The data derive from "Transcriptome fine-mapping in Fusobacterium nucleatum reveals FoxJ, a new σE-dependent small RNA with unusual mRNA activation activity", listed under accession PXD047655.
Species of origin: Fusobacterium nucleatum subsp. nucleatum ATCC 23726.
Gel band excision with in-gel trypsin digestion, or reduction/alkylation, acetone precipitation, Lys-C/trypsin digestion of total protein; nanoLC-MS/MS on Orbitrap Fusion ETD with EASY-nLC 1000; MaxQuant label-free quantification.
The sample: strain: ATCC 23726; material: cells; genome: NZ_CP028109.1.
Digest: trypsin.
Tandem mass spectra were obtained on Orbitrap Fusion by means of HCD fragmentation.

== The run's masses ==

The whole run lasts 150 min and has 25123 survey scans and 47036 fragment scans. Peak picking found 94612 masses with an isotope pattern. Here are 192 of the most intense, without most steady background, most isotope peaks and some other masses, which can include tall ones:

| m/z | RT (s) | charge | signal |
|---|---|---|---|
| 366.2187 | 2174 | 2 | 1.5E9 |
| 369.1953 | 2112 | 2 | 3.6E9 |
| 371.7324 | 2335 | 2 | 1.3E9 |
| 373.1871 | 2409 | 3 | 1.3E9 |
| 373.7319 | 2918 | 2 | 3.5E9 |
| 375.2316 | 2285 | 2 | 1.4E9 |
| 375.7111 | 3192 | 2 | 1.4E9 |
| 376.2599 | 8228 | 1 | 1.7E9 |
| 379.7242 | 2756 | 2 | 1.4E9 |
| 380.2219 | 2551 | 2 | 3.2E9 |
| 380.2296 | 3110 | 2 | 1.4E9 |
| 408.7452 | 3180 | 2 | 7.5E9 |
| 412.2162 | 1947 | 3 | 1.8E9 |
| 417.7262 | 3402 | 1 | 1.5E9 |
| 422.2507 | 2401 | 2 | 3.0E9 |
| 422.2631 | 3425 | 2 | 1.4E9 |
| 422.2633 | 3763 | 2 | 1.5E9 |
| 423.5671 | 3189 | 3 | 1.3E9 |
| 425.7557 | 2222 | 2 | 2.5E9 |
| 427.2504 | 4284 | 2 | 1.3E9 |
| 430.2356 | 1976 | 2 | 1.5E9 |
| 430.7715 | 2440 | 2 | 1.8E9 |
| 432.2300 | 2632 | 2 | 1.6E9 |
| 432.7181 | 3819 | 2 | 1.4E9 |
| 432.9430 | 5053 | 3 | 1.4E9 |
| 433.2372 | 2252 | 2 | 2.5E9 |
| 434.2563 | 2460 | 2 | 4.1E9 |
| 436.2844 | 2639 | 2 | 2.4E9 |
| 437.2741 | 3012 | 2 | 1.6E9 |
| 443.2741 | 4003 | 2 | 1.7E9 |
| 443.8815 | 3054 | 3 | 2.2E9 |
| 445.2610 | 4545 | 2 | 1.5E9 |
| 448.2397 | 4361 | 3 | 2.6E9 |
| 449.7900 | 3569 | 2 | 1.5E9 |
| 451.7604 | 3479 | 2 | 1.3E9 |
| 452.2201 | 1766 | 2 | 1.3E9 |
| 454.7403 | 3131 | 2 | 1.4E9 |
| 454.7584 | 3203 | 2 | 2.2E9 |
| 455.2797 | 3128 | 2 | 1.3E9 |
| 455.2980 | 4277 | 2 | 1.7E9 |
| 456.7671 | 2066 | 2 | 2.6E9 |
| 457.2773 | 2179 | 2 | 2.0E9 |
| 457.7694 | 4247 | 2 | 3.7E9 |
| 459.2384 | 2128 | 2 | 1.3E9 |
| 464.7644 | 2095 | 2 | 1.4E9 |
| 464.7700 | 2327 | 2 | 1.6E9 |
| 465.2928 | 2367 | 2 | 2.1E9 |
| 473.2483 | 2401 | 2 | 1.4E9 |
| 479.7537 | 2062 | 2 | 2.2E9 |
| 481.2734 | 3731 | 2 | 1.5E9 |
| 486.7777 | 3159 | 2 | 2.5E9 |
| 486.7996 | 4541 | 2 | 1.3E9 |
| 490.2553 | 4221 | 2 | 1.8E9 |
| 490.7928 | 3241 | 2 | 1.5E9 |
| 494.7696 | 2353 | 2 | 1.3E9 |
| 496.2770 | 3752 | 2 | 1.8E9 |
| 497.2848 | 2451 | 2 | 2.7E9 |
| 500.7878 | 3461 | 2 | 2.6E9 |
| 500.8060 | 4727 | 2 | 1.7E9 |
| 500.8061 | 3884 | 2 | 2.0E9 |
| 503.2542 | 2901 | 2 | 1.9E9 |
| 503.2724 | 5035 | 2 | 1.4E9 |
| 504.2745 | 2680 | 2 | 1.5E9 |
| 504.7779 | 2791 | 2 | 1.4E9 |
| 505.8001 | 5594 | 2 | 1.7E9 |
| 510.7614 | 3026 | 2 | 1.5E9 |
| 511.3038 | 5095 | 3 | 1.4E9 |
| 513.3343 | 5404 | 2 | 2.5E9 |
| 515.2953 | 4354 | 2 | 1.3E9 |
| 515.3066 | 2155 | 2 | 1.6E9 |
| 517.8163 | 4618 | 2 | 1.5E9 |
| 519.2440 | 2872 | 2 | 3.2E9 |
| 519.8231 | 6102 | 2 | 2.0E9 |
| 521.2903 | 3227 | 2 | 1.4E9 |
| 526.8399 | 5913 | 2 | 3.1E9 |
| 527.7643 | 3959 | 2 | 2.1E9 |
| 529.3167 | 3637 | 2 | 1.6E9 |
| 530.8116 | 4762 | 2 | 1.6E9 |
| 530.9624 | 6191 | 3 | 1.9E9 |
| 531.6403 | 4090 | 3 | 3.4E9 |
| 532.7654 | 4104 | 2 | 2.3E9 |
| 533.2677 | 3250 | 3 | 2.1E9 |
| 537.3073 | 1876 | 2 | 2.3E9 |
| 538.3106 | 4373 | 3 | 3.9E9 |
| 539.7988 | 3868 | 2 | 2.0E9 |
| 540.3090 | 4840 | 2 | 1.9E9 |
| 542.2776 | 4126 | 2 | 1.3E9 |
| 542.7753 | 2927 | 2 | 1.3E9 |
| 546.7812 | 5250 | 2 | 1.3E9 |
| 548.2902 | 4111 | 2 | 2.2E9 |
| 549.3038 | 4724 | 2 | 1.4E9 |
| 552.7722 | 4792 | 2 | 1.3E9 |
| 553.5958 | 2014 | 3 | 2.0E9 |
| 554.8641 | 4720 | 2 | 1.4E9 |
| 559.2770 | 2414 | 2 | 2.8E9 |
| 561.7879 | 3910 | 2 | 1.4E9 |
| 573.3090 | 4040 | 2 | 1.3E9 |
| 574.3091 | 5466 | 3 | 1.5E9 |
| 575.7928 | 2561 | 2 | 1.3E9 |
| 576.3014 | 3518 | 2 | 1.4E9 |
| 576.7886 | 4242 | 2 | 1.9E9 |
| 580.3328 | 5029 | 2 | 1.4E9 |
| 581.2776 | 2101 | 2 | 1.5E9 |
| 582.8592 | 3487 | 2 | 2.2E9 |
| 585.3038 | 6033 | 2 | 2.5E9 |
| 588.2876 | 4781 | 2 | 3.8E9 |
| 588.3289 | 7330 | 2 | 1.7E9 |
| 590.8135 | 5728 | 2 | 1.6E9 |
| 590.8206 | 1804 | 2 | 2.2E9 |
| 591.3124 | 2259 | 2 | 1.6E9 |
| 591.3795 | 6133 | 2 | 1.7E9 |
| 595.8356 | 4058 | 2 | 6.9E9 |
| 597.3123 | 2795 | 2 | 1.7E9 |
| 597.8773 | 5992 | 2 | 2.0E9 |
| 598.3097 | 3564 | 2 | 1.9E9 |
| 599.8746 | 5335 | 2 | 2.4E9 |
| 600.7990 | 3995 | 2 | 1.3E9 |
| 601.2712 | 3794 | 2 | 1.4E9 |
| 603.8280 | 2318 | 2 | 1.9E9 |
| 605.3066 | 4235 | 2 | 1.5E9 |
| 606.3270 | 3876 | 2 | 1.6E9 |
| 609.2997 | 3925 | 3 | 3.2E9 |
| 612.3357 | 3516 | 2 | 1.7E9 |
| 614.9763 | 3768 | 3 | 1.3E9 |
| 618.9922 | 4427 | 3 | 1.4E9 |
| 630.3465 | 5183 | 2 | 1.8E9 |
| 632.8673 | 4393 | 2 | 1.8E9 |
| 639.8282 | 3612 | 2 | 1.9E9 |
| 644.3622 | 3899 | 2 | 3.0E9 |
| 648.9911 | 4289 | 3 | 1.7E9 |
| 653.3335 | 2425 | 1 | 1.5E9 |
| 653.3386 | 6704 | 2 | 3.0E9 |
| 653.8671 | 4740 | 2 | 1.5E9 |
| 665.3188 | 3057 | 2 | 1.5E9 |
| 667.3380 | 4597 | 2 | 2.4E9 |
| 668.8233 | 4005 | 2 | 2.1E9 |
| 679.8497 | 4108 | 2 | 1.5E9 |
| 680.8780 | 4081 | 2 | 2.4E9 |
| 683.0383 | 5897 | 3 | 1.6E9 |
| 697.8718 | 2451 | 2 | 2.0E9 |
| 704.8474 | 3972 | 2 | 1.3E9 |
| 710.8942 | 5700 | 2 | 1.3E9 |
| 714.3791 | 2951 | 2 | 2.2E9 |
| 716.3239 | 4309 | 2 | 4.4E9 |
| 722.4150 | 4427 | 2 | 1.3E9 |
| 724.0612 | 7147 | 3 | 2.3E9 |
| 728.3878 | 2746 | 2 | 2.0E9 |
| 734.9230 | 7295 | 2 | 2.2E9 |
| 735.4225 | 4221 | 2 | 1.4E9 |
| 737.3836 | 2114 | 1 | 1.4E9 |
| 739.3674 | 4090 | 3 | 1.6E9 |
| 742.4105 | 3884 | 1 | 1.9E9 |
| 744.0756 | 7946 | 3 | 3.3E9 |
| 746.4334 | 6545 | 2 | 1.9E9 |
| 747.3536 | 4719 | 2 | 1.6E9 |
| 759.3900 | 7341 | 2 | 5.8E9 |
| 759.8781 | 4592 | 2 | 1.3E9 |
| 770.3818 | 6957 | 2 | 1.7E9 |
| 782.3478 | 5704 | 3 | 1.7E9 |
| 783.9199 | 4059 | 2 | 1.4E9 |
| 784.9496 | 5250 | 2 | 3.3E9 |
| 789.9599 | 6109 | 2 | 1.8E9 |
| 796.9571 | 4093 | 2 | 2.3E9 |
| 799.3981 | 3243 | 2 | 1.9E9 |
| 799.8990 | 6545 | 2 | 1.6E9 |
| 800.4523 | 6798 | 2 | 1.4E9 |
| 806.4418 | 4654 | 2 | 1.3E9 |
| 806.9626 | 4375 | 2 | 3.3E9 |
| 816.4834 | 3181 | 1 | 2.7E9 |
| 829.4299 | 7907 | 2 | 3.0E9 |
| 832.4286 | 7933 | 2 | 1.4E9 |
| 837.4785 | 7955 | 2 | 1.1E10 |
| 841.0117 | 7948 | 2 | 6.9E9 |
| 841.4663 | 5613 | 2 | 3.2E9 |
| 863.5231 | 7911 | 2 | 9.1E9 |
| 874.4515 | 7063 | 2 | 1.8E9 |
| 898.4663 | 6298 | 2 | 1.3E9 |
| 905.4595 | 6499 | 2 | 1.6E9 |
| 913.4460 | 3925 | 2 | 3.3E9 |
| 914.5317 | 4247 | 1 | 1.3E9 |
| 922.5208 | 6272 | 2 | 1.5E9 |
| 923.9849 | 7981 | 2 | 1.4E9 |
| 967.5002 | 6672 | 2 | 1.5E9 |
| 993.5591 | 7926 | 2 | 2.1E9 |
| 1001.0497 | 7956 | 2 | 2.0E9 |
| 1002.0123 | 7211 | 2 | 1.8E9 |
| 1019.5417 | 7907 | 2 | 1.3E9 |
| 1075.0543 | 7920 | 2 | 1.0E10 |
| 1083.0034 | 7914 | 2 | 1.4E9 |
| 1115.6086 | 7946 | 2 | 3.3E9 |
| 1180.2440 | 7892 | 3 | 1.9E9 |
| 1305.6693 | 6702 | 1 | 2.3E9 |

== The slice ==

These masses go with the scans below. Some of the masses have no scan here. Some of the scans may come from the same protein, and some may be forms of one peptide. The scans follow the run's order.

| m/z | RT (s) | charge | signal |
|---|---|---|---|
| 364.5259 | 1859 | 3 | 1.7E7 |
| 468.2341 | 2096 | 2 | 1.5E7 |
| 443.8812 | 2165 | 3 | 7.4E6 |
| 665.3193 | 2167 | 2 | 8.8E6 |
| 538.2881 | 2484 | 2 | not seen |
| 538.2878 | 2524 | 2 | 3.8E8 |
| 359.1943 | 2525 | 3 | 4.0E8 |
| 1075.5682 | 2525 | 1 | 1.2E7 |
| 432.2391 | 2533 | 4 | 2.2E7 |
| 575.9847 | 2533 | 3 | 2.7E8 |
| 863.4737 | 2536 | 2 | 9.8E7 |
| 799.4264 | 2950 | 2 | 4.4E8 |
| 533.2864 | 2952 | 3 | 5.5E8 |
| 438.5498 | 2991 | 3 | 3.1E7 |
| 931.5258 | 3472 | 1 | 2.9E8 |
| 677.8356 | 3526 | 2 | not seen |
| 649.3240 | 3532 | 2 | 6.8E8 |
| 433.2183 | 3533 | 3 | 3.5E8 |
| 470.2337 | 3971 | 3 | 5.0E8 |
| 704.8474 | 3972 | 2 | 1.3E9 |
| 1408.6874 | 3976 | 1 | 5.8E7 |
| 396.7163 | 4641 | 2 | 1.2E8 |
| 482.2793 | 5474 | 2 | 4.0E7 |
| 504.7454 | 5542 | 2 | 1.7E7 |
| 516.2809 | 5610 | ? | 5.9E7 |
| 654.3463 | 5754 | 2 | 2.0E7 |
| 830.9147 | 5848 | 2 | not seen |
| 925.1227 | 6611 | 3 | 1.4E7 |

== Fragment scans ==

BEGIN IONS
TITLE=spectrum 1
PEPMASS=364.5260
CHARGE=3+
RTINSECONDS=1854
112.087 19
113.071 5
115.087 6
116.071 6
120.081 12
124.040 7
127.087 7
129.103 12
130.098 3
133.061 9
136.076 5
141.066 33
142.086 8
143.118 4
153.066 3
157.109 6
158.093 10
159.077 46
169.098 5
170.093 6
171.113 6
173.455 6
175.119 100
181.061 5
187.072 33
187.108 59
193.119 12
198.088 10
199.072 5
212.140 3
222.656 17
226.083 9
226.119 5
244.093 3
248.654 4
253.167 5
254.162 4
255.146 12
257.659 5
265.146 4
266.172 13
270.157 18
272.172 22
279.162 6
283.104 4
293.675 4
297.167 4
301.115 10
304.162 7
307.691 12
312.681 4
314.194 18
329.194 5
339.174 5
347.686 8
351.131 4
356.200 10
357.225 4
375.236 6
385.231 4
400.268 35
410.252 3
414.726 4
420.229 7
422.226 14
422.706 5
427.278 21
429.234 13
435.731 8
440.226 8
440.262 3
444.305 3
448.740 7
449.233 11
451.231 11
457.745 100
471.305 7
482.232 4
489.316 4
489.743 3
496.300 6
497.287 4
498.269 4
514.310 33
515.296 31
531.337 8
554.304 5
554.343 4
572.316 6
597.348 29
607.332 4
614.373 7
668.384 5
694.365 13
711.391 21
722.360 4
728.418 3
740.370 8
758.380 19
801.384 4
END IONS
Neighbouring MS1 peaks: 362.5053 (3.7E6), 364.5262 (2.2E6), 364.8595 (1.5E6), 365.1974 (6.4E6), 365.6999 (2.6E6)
Rank 1: IGENM[Oxidation]SLRR
Confidence in the match: secure
Peak labels:
ion	m/z
y8-64^2+	457.745
y1	175.119
y4-17	514.310
y3-17	427.278
R-17 immonium	112.087
y2-17	314.194
y3^2+	222.656
y4^2+	266.172
y1-17	158.093
int GEN	301.115
y4	531.337
y5-64	614.373
y1-18	157.109
b2	171.113
y4-17^2+	257.659
a2	143.118
int GEN-18	283.104
int SLR	357.225
y8^2+	489.743
y6-64	728.418
y3	444.305

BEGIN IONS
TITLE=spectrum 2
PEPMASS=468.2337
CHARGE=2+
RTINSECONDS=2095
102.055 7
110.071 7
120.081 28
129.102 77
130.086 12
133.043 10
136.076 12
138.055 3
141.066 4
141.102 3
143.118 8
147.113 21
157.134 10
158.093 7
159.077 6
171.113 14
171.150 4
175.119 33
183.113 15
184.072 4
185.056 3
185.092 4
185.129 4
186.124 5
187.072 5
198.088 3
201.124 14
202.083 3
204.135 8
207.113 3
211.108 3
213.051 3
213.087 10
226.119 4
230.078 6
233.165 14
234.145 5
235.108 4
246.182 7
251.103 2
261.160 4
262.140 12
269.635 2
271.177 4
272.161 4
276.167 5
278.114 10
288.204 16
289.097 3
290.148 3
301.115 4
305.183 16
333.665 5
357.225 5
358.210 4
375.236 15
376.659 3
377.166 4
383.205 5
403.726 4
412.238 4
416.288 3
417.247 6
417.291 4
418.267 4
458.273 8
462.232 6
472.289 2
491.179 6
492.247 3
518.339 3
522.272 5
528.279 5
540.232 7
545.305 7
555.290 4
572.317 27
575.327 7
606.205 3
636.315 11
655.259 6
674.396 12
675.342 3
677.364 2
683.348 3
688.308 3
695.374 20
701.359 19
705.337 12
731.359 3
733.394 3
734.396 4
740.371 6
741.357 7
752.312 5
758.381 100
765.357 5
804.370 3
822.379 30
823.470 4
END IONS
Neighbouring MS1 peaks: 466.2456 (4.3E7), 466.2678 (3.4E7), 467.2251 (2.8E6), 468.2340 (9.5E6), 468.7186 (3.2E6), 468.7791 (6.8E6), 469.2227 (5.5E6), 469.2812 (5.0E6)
Relative to scan 1, the neutral mass is about 156.10 Da lighter. The peaks in common include scan 1's b2 and y1. Moved by the same mass: that scan's y3 to 288.204 (y2 here), y4 to 375.236 (y3 here).
Rank 1: IGENM[Oxidation]SLR
Confidence in the match: secure
Peak labels:
ion	m/z
y7-64	758.381
y1	175.119
y7	822.379
y5-64	572.317
y6-64	701.359
y2	288.204
y3	375.236
b2	171.113
y5	636.315
y4-64	458.273
a2	143.118
E immonium	102.055
y1-17	158.093
y3-18	357.225
y4	522.272
y6	765.357
a3	272.161
y2-17	271.177
y3-17	358.210
y7-18	804.370

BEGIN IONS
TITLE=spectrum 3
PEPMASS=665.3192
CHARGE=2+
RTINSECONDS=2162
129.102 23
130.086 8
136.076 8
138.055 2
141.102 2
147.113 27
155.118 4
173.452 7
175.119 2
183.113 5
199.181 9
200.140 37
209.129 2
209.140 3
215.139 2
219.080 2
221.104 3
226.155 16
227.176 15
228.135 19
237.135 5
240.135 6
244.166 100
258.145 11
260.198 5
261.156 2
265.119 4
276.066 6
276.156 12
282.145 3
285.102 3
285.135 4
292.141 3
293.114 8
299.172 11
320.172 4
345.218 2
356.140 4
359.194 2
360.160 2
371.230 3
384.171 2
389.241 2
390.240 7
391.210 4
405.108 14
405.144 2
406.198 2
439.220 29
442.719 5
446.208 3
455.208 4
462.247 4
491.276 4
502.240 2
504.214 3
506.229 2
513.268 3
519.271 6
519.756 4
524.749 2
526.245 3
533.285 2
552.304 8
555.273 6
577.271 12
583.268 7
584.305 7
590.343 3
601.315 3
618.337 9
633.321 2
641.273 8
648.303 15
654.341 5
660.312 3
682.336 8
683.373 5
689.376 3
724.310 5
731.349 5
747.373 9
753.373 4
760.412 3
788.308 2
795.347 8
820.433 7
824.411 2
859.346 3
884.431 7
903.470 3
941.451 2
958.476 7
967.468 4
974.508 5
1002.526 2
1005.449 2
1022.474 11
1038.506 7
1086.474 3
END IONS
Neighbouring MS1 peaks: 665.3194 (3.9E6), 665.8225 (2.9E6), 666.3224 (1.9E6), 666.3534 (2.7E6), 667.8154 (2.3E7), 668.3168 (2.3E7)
Rank 1: NIAM[Oxidation]HVAAM[Oxidation]DPK
Confidence in the match: secure
Peak labels:
ion	m/z
y2	244.166
a2	200.140
y1	147.113
y1-18	129.102
b2	228.135
y2-18	226.155
y6	648.303
y5	577.271
b3	299.172
b10-64	1022.474
b6-64	618.337
y7	747.373
y1-17	130.086
b6	682.336
y6-64	584.305
y8	884.431
b5	583.268
y10-64	1038.506
y8-64	820.433
b5-64	519.271
a5	555.273
y7-64	683.373
y8^2+	442.719
a6	654.341
int AM[Oxidation]HV	455.208
y9-64	967.468
int AM[Oxidation]H	356.140
b7	753.373
b7-64	689.376
b10	1086.474
b4	446.208
y5-64	513.268
b8-64	760.412
b3-17	282.145
prec-64^2+	633.321
int M[Oxidation]HV	384.171
y4	506.229
b8	824.411
int AAM[Oxidation]D	405.144
y3	359.194

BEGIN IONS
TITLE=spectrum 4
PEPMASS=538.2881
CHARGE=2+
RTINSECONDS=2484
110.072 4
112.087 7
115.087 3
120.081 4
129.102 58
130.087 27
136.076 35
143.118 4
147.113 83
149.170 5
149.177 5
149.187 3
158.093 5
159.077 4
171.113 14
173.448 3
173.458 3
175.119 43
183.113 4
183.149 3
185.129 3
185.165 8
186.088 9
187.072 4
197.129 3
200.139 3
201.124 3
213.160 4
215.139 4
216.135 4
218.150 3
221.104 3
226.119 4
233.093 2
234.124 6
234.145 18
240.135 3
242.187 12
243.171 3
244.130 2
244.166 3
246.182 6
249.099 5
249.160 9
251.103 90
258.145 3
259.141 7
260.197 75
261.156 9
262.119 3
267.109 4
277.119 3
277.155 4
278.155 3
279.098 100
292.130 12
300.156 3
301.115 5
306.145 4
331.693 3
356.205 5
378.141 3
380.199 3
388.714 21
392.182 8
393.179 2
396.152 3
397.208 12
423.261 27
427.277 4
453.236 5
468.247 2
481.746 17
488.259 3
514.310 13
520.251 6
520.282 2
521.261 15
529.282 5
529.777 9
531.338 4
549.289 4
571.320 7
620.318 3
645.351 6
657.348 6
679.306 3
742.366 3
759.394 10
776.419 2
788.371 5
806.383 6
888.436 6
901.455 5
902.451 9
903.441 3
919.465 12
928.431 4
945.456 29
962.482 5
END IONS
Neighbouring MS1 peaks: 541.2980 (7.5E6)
Against scan 1, this peptide measures about 15.99 Da lighter. Shared peaks include scan 1's b2, y1 and y4. Moved by the same mass, divided by the ion's charge: that scan's y8^2+ to 481.746.
Rank 1: IGENMSLRR
Confidence in the match: secure
Peak labels:
ion	m/z
y1	175.119
y8-17	945.456
y6^2+	388.714
y8^2+	481.746
b2	171.113
y4-17	514.310
y6-17	759.394
prec-17^2+	529.777
R-17 immonium	112.087
y7-17	888.436
y5-17	645.351
y8	962.482
b8	901.455
y1-17	158.093
int GEN	301.115
prec-18^2+	529.282
y7^2+	453.236
y3-17	427.277
y4	531.338
a2	143.118
b3	300.156
y6-17^2+	380.199
y5^2+	331.693
y6	776.419

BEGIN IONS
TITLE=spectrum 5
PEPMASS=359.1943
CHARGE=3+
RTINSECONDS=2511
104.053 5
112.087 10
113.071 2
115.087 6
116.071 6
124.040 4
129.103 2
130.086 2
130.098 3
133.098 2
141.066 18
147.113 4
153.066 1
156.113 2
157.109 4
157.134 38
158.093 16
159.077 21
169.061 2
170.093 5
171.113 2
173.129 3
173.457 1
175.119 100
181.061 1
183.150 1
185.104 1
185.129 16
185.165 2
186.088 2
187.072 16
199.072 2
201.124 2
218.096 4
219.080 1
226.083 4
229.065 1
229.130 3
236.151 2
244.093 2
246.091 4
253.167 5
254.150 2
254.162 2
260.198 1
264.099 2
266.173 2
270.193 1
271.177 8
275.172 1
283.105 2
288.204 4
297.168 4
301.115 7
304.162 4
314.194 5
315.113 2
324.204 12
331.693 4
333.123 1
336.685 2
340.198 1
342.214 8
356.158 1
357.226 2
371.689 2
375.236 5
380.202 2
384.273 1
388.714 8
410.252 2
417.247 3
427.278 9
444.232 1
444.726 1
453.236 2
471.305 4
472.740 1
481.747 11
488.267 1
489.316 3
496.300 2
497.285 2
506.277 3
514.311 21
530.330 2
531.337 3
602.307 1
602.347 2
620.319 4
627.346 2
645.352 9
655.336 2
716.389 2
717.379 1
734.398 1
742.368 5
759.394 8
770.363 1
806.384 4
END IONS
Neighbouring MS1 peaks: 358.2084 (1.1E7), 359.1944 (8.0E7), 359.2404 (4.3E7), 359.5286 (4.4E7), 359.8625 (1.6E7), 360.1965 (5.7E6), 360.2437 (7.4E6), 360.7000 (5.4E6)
The same neutral mass as scan 4, at another charge and at about the same time. The peaks in common include that scan's b2, y1, y4, y5^2+, y6^2+, y7^2+ and y8^2+.
Rank 1: IGENMSLRR
Confidence in the match: secure
Peak labels:
ion	m/z
y1	175.119
y4-17	514.311
y1-17	158.093
y8^2+	481.747
R-17 immonium	112.087
y5-17	645.352
y3-17	427.278
y6^2+	388.714
y6-17	759.394
int GEN	301.115
M immonium	104.053
y2-17	314.194
y5^2+	331.693
y1-18	157.109
y4	531.337
int SLR	357.226
b2	171.113
y7^2+	453.236
y4^2+	266.173
int NMS-18	315.113
y6-17^2+	380.202
int GEN-18	283.105
int NMS	333.123
int MSLR	488.267
y7-17^2+	444.726
y8-18^2+	472.740
y7-18^2+	444.232

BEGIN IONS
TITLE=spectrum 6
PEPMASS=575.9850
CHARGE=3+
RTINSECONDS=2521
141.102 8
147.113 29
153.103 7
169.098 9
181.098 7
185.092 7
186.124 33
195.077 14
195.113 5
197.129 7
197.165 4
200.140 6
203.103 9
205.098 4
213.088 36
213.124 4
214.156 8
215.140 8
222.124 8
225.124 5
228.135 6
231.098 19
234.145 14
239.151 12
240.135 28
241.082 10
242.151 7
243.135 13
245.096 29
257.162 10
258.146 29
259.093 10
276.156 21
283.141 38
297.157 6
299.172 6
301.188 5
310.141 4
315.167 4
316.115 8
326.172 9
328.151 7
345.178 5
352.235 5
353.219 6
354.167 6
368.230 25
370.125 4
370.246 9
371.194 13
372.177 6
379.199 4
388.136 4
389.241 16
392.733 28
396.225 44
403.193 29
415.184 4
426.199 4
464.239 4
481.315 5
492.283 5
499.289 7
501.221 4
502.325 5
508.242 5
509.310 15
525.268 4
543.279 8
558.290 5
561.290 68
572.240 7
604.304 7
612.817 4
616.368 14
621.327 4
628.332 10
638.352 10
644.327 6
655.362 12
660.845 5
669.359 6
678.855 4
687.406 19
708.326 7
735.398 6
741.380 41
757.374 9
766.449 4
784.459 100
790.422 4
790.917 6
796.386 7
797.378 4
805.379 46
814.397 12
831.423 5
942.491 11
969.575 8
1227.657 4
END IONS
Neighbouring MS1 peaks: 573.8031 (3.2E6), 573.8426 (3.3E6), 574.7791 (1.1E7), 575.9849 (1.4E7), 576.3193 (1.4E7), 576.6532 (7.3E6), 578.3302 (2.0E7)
Rank 1: KQLEEEGKPANIIEK
Confidence in the match: secure
Peak labels:
ion	m/z
y7	784.459
int PANI	396.225
int PAN	283.141
y2-18	258.146
y1	147.113
y7^2+	392.733
b2-17	240.135
y2	276.156
y6	687.406
y3	389.241
int PANII	509.310
y5	616.368
int QLE	371.194
b2-18	239.151
b7	814.397
b8	942.491
b5	628.332
int PANIIE	638.352
b2	257.162
b6	757.374
b3	370.246
y9	969.575
int EEG	316.115
b4	499.289
b11-17^2+	604.304
b7-18	796.386
y13^2+	735.398
y14-17^2+	790.917
int LEE	372.177
int ANI	299.172
b3-17	353.219
int LEE-18	354.167
int EGK-18	297.157
b12^2+	669.359
y4	502.325
b12-17^2+	660.845
b3-18	352.235
int LEEE	501.221
y7-18	766.449
int EEE-18	370.125
int EGK	315.167
y11	1227.657
b11^2+	612.817
b14^2+	790.422
y12^2+	678.855
int EEE	388.136
Likely co-fragmented peptide: ETIPM[Oxidation]PTESK (2+, m/z 574.78): b2 231.098, y2 234.145, y4 464.239, y5 561.290, y6 708.326, y7 805.379

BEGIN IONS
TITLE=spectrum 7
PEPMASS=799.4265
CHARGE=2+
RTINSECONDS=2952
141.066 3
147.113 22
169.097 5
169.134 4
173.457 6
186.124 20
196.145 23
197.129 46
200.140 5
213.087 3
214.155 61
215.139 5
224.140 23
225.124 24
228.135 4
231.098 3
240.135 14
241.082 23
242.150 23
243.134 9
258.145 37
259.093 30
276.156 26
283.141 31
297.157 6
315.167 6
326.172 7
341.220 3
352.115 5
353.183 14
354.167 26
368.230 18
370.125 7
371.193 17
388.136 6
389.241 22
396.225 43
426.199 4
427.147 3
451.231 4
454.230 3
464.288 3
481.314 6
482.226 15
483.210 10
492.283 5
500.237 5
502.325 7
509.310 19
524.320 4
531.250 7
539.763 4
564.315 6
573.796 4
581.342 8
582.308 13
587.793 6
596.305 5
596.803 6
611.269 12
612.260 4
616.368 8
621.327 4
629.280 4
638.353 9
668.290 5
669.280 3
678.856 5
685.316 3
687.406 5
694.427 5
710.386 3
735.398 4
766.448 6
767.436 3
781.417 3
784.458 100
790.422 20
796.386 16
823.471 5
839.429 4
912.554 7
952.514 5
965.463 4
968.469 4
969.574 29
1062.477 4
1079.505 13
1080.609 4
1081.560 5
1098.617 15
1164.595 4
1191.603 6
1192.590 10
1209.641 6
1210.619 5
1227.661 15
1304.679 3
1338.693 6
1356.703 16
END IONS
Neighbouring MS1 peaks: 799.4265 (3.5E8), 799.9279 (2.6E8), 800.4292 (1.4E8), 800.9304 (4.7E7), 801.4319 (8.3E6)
Against scan 6, the neutral mass is about 128.09 Da lighter. Recurring here: scan 6's y4, y5, y6, y7, y9, y11, y12^2+ and y13^2+. Moved by the same mass: scan 6's b3 to 242.150 (b2 here), b4 to 371.193 (b3 here), b5 to 500.237 (b4 here), b6 to 629.280 (b5 here).
Rank 1: QLEEEGKPANIIEK
Confidence in the match: secure
Peak labels:
ion	m/z
y7	784.458
a2	214.155
int PANI	396.225
y2-18	258.145
int PAN	283.141
int EE	259.093
y9	969.574
y2	276.156
b3-17	354.167
b2-17	225.124
int EE-18	241.082
b2-18	224.140
b2	242.150
y3	389.241
y1	147.113
prec-18^2+	790.422
int GK	186.124
int PANII	509.310
b3	371.193
y12	1356.703
b7-18	796.386
b4-18	482.226
y10	1098.617
y11	1227.661
b3-18	353.183
b10-17	1079.505
b5-18	611.269
b4-17	483.210
b11-17	1192.590
int PANIIE	638.353
int LE	243.134
y5	616.368
int EEE-18	370.125
y8	912.554
y4	502.325
y12-18	1338.693
b11-17^2+	596.803
int EEE	388.136
y11-18	1209.641
int EGK-18	297.157
b11-18	1191.603
int EGK	315.167
y7-18	766.448
int PA	169.097
b4	500.237
b6-18	668.290
y12^2+	678.856
y6	687.406
int NI-28	200.140
int LE-28	215.139
b11-18^2+	596.305
y10-18	1080.609
b5	629.280
b9-17	965.463
y13^2+	735.398
b10-18^2+	539.763
int NI	228.135
int NII	341.220
y7-17	767.436
int EE-28	231.098
b6-17	669.280
b12-18	1304.679

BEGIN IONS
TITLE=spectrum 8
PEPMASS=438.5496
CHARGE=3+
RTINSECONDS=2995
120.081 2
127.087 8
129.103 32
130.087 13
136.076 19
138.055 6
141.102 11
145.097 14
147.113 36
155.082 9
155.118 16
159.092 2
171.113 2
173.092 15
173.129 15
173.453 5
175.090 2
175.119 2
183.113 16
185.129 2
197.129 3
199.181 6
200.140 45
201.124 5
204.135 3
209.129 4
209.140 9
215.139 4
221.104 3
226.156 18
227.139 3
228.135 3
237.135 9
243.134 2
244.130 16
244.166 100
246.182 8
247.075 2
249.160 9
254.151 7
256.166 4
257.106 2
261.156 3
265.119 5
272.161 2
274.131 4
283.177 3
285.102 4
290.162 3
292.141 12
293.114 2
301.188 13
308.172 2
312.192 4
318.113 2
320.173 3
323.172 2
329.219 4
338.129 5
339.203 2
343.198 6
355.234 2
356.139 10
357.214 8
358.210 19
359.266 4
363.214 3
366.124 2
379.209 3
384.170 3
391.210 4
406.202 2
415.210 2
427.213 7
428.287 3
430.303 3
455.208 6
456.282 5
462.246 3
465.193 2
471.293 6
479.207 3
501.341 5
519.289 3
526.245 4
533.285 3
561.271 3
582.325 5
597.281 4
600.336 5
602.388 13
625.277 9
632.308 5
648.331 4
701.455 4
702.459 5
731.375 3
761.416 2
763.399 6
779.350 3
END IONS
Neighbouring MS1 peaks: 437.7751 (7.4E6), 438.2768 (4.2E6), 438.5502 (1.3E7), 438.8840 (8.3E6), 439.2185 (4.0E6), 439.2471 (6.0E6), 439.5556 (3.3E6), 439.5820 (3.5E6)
Against scan 3, this peptide measures about 16.00 Da lighter. The peaks in common include scan 3's b2, y1 and y2. Shifted by that mass: scan 3's y5 to 561.271, y6 to 632.308, y7 to 731.375.
Rank 1: NIAM[Oxidation]HVAAMDPK
Confidence in the match: secure
Peak labels:
ion	m/z
y2	244.166
a2	200.140
y1	147.113
y1-18	129.103
y2-18	226.156
y1-17	130.087
int AM[Oxidation]H	356.139
int AM[Oxidation]HV	455.208
y6	632.308
b2	228.135
int M[Oxidation]HV	384.170
y7	731.375
y5	561.271
y2-17	227.139
int HVAA	379.209
int HVA	308.172
int AMD	318.113
Likely co-fragmented peptide: ATVTAALVK (2+, m/z 437.27): b2 173.092, y2 246.182, b3 272.161, y3 359.266, y4 430.303, y5 501.341, y6 602.388, y7 701.455

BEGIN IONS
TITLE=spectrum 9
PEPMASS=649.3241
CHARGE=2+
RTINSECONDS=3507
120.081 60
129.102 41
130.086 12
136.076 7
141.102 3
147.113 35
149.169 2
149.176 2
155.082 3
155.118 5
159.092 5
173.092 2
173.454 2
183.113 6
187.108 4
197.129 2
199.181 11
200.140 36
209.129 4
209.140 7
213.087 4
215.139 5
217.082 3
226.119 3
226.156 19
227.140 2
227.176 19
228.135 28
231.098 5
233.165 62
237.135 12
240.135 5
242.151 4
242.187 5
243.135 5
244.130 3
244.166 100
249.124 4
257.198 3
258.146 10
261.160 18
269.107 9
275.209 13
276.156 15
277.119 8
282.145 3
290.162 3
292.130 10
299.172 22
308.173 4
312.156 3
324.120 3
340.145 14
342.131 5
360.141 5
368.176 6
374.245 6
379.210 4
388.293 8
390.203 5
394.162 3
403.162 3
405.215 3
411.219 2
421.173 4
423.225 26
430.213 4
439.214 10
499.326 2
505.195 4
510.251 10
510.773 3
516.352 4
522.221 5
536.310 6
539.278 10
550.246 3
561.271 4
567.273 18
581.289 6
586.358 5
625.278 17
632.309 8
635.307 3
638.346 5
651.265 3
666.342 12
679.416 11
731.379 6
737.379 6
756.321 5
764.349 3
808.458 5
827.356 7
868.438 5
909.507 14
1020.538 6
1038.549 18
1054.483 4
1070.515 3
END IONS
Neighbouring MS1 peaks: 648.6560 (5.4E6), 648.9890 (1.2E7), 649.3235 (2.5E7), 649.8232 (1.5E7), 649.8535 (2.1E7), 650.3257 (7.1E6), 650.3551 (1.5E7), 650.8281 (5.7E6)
Against scan 8, this peptide measures about 15.99 Da lighter. The peaks in common include that scan's b2, y1, y2, y5, y6 and y7.
Rank 1: NIAMHVAAMDPK
Confidence in the match: secure
Peak labels:
ion	m/z
y2	244.166
y1-18	129.102
a2	200.140
y1	147.113
b2	228.135
b3	299.172
y2-18	226.156
b5	567.273
int AMH	340.145
b6	666.342
y1-17	130.086
a5	539.278
int AMHV	439.214
y6	632.309
y7	731.379
b7	737.379
int MHV	368.176
a6	638.346
y8	868.438
b10	1054.483
b4	430.213
int HVAA	379.210
int HVA	308.173
y5	561.271
int VAA	242.151
b5-17	550.246
b3-17	282.145
y10	1070.515
y2-17	227.140
Likely co-fragmented peptide: FLETEYQLKK (2+, m/z 649.85): b2 261.160, y2 275.209, y3 388.293, b3 390.203, y4 516.352, y5 679.416, y6 808.458, y7 909.507, y8 1038.549

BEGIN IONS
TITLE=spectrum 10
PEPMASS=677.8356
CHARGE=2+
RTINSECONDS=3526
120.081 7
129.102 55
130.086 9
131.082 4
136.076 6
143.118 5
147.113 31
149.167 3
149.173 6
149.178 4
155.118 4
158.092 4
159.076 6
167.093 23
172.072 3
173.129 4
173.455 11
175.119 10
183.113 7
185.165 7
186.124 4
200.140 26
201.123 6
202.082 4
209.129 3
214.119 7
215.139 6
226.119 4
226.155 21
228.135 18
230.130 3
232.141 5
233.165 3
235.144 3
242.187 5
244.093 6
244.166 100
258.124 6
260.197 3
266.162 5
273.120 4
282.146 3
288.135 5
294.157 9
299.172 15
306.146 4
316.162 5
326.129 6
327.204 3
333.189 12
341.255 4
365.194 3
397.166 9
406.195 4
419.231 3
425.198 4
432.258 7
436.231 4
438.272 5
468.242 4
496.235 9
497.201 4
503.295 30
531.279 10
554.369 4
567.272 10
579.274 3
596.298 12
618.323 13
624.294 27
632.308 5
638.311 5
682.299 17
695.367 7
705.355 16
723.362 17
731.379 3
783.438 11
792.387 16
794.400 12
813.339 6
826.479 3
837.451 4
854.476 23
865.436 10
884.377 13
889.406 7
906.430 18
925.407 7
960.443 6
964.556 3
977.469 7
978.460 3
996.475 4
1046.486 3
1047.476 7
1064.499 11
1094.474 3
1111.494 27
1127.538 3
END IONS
Against scan 9, this peptide measures about 57.02 Da heavier. The peaks in common include scan 9's b2, b3, y1, y2, y6 and y7. Shifted by that mass: that scan's b5 to 624.294, b6 to 723.362, b7 to 794.400, b10 to 1111.494, y10 to 1127.538.
Rank 1: NIAMH[Carbamidomethyl]VAAMDPK
Confidence in the match: favoured
Peak labels:
ion	m/z
y2	244.166
y1-18	129.102
y1	147.113
b5	624.294
b10	1111.494
a2	200.140
y2-18	226.155
b2	228.135
b6	723.362
b6-18	705.355
b3	299.172
a5	596.298
b7	794.400
b8	865.436
y1-17	130.086
int AMH[Carbamidomethyl]	397.166
int AMH[Carbamidomethyl]V	496.235
a6	695.367
y6	632.308
b9	996.475
int MH[Carbamidomethyl]V	425.198
int H[Carbamidomethyl]VAA	436.231
b10-17	1094.474
b9-18	978.460
y7	731.379
b3-17	282.146
int H[Carbamidomethyl]VA	365.194
y10	1127.538

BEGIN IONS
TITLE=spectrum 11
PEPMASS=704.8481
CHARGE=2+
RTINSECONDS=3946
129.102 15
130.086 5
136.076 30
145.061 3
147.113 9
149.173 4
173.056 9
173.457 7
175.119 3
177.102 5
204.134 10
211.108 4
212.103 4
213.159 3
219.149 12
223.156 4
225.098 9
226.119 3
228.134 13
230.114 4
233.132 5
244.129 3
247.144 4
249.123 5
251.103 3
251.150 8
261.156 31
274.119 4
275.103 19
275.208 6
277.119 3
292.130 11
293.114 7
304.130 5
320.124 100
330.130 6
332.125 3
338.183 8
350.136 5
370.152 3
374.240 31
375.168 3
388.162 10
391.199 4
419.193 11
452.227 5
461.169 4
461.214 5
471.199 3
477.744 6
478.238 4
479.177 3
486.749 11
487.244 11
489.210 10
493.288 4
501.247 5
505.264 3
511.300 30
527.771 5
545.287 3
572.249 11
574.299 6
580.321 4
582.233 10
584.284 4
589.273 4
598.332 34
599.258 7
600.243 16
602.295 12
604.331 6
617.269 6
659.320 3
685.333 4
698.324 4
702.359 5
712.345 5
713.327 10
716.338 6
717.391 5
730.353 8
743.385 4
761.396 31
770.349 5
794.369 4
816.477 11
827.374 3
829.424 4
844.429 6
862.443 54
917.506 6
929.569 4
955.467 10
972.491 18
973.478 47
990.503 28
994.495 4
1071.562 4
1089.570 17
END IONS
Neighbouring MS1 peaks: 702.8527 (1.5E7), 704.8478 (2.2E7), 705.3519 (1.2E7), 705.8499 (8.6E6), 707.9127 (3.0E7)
Rank 1: DGFVQTYSHLGGK
Confidence in the match: secure
Peak labels:
ion	m/z
b3	320.124
y8	862.443
y9-17	973.478
y6	598.332
y7	761.396
y3	261.156
y4	374.240
y5	511.300
Y immonium	136.076
y9	990.503
y9-18	972.491
y10	1089.570
y1-18	129.102
int VQ	228.134
int FV-28	219.149
a3	292.130
b4	419.193
y9-17^2+	487.244
y9-18^2+	486.749
int TYSH	489.210
int YSH	388.162
y2	204.134
b2	173.056
y1	147.113
int SH	225.098
int HL	251.150
int SHL	338.183
y8-18	844.429
y1-17	130.086
int YSHL	501.247
int QT	230.114
int HL-28	223.156
y6-18	580.321
int FV	247.144
y10-18	1071.562
int QT-18	212.103
a4	391.199
y7-18	743.385
a2	145.061
int YSH-18	370.152
y3-17	244.129
int YS	251.103
y10^2+	545.287
Likely co-fragmented peptide: EGYEIIVVDDKK (2+, m/z 704.37): y2 275.208, b3 350.136, b4 479.177, y4 505.264, y5 604.331, y8 929.569

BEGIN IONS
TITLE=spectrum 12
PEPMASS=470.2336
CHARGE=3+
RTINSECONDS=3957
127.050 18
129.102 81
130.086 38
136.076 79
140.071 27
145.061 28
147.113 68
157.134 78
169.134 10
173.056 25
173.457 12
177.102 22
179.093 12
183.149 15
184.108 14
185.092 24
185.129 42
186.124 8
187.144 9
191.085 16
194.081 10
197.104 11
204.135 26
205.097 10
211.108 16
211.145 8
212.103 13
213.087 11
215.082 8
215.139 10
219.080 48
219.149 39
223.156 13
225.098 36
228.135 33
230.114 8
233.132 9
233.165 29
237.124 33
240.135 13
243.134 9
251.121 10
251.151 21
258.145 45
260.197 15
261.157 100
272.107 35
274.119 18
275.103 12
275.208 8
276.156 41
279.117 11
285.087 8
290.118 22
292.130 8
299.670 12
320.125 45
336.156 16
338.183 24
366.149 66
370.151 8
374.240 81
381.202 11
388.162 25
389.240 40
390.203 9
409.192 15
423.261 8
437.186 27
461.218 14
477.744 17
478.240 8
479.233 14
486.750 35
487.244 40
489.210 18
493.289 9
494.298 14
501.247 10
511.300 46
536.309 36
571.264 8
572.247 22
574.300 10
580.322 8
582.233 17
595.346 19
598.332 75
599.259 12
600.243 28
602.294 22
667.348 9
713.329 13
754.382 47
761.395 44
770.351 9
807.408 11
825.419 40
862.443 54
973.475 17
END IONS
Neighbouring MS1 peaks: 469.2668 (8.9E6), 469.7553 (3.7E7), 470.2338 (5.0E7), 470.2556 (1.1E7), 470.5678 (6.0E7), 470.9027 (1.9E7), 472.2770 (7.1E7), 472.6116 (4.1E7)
The same neutral mass as scan 11, in a different charge state and at about the same time. The peaks in common include scan 11's y1, y2, y3, y4, y5, y6, y7 and y8.
Rank 1: DGFVQTYSHLGGK
Confidence in the match: secure
Peak labels:
ion	m/z
y3	261.157
y4	374.240
y1-18	129.102
Y immonium	136.076
y6	598.332
y1	147.113
y8	862.443
y5	511.300
b3	320.125
y7	761.395
y9-17^2+	487.244
y1-17	130.086
y9-18^2+	486.750
int LGG	228.135
a2	145.061
y2	204.135
int YSH	388.162
b2	173.056
int SHL	338.183
int TYSH	489.210
y9-17	973.475
y6^2+	299.670
y7^2+	381.202
int YSHL	501.247
int YSH-18	370.151
y6-18	580.322
a3	292.130
y2-18	186.124
Likely co-fragmented peptide: IASMFIEK (2+, m/z 469.75): b2 185.129, y2 276.156, y3 389.240, y4 536.309, y5 667.348, y6 754.382, y7 825.419

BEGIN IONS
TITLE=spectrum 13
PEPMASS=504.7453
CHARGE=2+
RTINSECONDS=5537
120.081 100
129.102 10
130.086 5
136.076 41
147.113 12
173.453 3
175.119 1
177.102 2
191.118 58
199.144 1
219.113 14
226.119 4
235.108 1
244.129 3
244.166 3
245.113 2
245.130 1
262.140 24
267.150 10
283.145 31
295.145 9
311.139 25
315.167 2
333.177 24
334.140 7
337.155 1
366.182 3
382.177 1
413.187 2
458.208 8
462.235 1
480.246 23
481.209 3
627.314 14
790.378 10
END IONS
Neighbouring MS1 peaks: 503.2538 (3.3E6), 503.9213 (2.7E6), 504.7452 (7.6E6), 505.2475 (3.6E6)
Rank 1: AFYFFADK
Confidence in the match: secure
Peak labels:
ion	m/z
F immonium	120.081
a2	191.118
Y immonium	136.076
int FY-28	283.145
int FY	311.139
y3	333.177
y2	262.140
y4	480.246
y5	627.314
b2	219.113
y1	147.113
y1-18	129.102
y6	790.378
int FF-28	267.150
int FF	295.145
int FYF	458.208
int FAD	334.140
y1-17	130.086
y2-18	244.129
int FFA	366.182
int FFAD	481.209
y2-17	245.113
y3-18	315.167
b3	382.177
y4-18	462.235

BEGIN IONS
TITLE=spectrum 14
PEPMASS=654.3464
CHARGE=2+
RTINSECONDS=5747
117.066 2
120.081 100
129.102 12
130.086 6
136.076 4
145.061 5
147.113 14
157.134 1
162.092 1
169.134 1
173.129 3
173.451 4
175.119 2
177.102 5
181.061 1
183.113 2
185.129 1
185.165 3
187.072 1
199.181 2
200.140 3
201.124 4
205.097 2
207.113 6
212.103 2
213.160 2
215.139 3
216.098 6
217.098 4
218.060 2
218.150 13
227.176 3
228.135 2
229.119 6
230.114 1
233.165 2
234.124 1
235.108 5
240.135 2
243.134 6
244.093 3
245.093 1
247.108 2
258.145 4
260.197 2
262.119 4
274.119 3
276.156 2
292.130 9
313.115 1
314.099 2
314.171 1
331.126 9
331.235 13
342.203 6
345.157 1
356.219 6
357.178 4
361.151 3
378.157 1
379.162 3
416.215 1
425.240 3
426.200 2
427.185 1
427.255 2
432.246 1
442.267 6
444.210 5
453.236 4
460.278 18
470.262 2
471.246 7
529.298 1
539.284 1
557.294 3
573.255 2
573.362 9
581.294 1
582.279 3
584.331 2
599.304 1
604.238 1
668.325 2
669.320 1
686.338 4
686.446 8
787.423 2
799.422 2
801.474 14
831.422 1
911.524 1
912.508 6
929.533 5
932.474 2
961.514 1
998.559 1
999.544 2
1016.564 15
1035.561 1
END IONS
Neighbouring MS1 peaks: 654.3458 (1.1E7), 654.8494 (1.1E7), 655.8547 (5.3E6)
Rank 1: SGFSQDLIELAK
Confidence in the match: secure
Peak labels:
ion	m/z
F immonium	120.081
y4	460.278
y9	1016.564
y1	147.113
y7	801.474
y2	218.150
y3	331.235
y1-18	129.102
b3	292.130
y5	573.362
int SQD	331.126
y6	686.446
int DLIE	471.246
int DL	229.119
y1-17	130.086
int IE	243.134
y8-17	912.508
int FS-28	207.113
int DLI	342.203
int LIE	356.219
int SQ	216.098
y4-18	442.267
int SQDL	444.210
y8	929.533
int GF-28	177.102
int FS	235.108
b2	145.061
y2-17	201.124
int FS-18	217.098
int QDL	357.178
b4-18	361.151
y2-18	200.140
int QD	244.093
int IE-28	215.139
b3-18	274.119
int LI	227.176
b4	379.162
int LI-28	199.181
int GF	205.097
a2	117.066
int QDLI	470.262
int IELA	427.255
y9-17	999.544
int LA-28	157.134
y8-18	911.524
int SQD-18	313.115
int LA	185.129
int ELA	314.171
b6-18	604.238
y9-18	998.559

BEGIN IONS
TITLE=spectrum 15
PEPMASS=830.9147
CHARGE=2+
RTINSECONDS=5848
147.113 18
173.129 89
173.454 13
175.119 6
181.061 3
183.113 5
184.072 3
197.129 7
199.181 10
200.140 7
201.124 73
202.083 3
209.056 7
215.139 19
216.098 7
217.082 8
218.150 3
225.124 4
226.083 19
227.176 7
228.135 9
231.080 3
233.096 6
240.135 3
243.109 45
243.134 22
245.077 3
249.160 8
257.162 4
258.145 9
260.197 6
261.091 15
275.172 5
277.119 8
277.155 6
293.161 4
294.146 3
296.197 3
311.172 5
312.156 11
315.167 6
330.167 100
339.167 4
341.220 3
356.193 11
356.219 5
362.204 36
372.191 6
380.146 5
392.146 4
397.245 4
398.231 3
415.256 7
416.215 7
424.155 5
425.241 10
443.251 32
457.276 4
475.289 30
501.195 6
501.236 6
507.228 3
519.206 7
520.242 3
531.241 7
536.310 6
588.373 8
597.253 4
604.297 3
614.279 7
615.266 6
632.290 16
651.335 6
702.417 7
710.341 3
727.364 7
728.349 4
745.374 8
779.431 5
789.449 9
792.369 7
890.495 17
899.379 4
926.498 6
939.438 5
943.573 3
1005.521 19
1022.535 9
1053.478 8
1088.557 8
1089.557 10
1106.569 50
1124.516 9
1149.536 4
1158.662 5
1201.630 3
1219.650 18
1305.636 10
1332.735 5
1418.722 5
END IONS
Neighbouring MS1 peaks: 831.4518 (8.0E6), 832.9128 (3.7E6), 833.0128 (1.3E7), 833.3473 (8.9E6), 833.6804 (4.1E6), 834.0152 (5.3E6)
Rank 1: NQISEYFKDEFLK
Confidence in the match: probable
Peak labels:
ion	m/z
b2	243.109
b2-17	226.083
y1	147.113
b3	356.193
y8	1089.557
y10	1305.636
y7	926.498
y5	651.335
y2	260.197
y4	536.310
y6	779.431
y11	1418.722
b3-17	339.167
Likely co-fragmented peptide: SIELITDTSNILSQK (2+, m/z 831.45): b2 201.124, y2 275.172, b3 330.167, y3 362.204, b4 443.251, y4 475.289, y5 588.373, y6 702.417, y7 789.449, y8 890.495, y9 1005.521, y10 1106.569, y11 1219.650, y12 1332.735

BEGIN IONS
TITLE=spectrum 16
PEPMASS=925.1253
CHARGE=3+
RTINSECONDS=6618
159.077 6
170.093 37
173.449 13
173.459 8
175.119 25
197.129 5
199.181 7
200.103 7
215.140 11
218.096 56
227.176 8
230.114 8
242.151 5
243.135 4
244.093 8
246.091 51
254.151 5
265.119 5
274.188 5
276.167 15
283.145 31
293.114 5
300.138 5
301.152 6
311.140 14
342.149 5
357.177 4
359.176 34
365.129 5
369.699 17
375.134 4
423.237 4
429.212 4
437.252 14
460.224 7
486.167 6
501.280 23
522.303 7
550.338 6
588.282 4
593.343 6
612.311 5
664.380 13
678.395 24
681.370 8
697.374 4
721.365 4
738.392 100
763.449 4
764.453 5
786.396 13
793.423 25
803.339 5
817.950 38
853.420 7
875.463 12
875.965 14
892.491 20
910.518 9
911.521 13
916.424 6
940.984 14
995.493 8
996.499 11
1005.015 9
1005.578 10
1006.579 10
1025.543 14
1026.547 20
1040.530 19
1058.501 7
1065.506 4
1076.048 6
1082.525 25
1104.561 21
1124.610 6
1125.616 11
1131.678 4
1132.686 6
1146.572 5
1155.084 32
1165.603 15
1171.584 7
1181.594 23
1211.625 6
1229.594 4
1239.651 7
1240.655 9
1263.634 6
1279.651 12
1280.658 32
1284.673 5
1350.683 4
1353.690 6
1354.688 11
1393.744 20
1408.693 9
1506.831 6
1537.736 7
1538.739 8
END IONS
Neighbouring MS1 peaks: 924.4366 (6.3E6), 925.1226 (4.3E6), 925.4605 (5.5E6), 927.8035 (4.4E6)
Rank 1: ILTGKM[Oxidation]HKFYEENC[Carbamidomethyl]LVDQIYVR with an M+1 precursor
Confidence in the match: probable
Peak labels:
ion	m/z
y10 isotope	1280.658
y6	793.423
y1	175.119
y5	678.395
y7	892.491
y9	1165.603
y3	437.252
y10	1279.651
y7-17	875.463
y8 isotope	1006.579
y8	1005.578
y11	1408.693
b2	227.176
y12 isotope	1538.739
a2	199.181
y12	1537.736
y4	550.338
y2	274.188

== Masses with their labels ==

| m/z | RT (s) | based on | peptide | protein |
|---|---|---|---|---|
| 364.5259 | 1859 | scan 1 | IGENM[Oxidation]SLRR | tsf |
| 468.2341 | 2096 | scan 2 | IGENM[Oxidation]SLR | tsf |
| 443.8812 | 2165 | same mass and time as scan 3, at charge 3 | NIAM[Oxidation]HVAAM[Oxidation]DPK | tsf |
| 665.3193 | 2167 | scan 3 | NIAM[Oxidation]HVAAM[Oxidation]DPK | tsf |
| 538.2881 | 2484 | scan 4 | IGENMSLRR | tsf |
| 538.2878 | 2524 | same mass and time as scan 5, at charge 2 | IGENMSLRR | tsf |
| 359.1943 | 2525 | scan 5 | IGENMSLRR | tsf |
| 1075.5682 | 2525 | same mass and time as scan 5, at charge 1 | IGENMSLRR | tsf |
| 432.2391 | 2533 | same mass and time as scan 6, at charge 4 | KQLEEEGKPANIIEK | tsf |
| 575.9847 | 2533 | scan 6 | KQLEEEGKPANIIEK | tsf |
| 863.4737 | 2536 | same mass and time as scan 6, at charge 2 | KQLEEEGKPANIIEK | tsf |
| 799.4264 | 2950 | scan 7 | QLEEEGKPANIIEK | tsf |
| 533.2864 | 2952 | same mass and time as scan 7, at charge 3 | QLEEEGKPANIIEK | tsf |
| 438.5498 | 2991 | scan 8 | NIAM[Oxidation]HVAAMDPK | tsf |
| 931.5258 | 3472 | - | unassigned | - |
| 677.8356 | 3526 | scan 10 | NIAMH[Carbamidomethyl]VAAMDPK (uncertain) | tsf, if the peptide is right |
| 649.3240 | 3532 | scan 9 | NIAMHVAAMDPK | tsf |
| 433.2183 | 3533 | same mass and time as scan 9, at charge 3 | NIAMHVAAMDPK | tsf |
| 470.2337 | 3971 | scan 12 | DGFVQTYSHLGGK | tsf |
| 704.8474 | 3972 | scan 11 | DGFVQTYSHLGGK | tsf |
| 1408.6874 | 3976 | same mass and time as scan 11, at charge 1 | DGFVQTYSHLGGK | tsf |
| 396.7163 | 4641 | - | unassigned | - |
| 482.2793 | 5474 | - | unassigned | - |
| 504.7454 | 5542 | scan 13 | AFYFFADK | ATPase (D5RER3) |
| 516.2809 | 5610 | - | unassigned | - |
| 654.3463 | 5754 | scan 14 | SGFSQDLIELAK | ATPase (D5RER3) |
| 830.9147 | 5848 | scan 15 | NQISEYFKDEFLK | ATPase (D5RER3) |
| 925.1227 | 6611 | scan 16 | ILTGKM[Oxidation]HKFYEENC[Carbamidomethyl]LVDQIYVR with an M+1 precursor | tsf |

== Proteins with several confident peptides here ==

- Scans 1, 2, 3, 4, 5, 6, 7, 8, 9, 11, 12 and 16: 7 peptides of Elongation factor Ts (tsf, Q8R600). These scans cover residues 135-143, 151-163, 184-195 and 216-252 of its 297 residues. Scan 10 may belong here too.
- Scans 13, 14 and 15: 3 peptides of ATPase (HMPREF0397_1698, D5RER3). These scans cover residues 47-54, 66-78 and 432-443 of its 454 residues.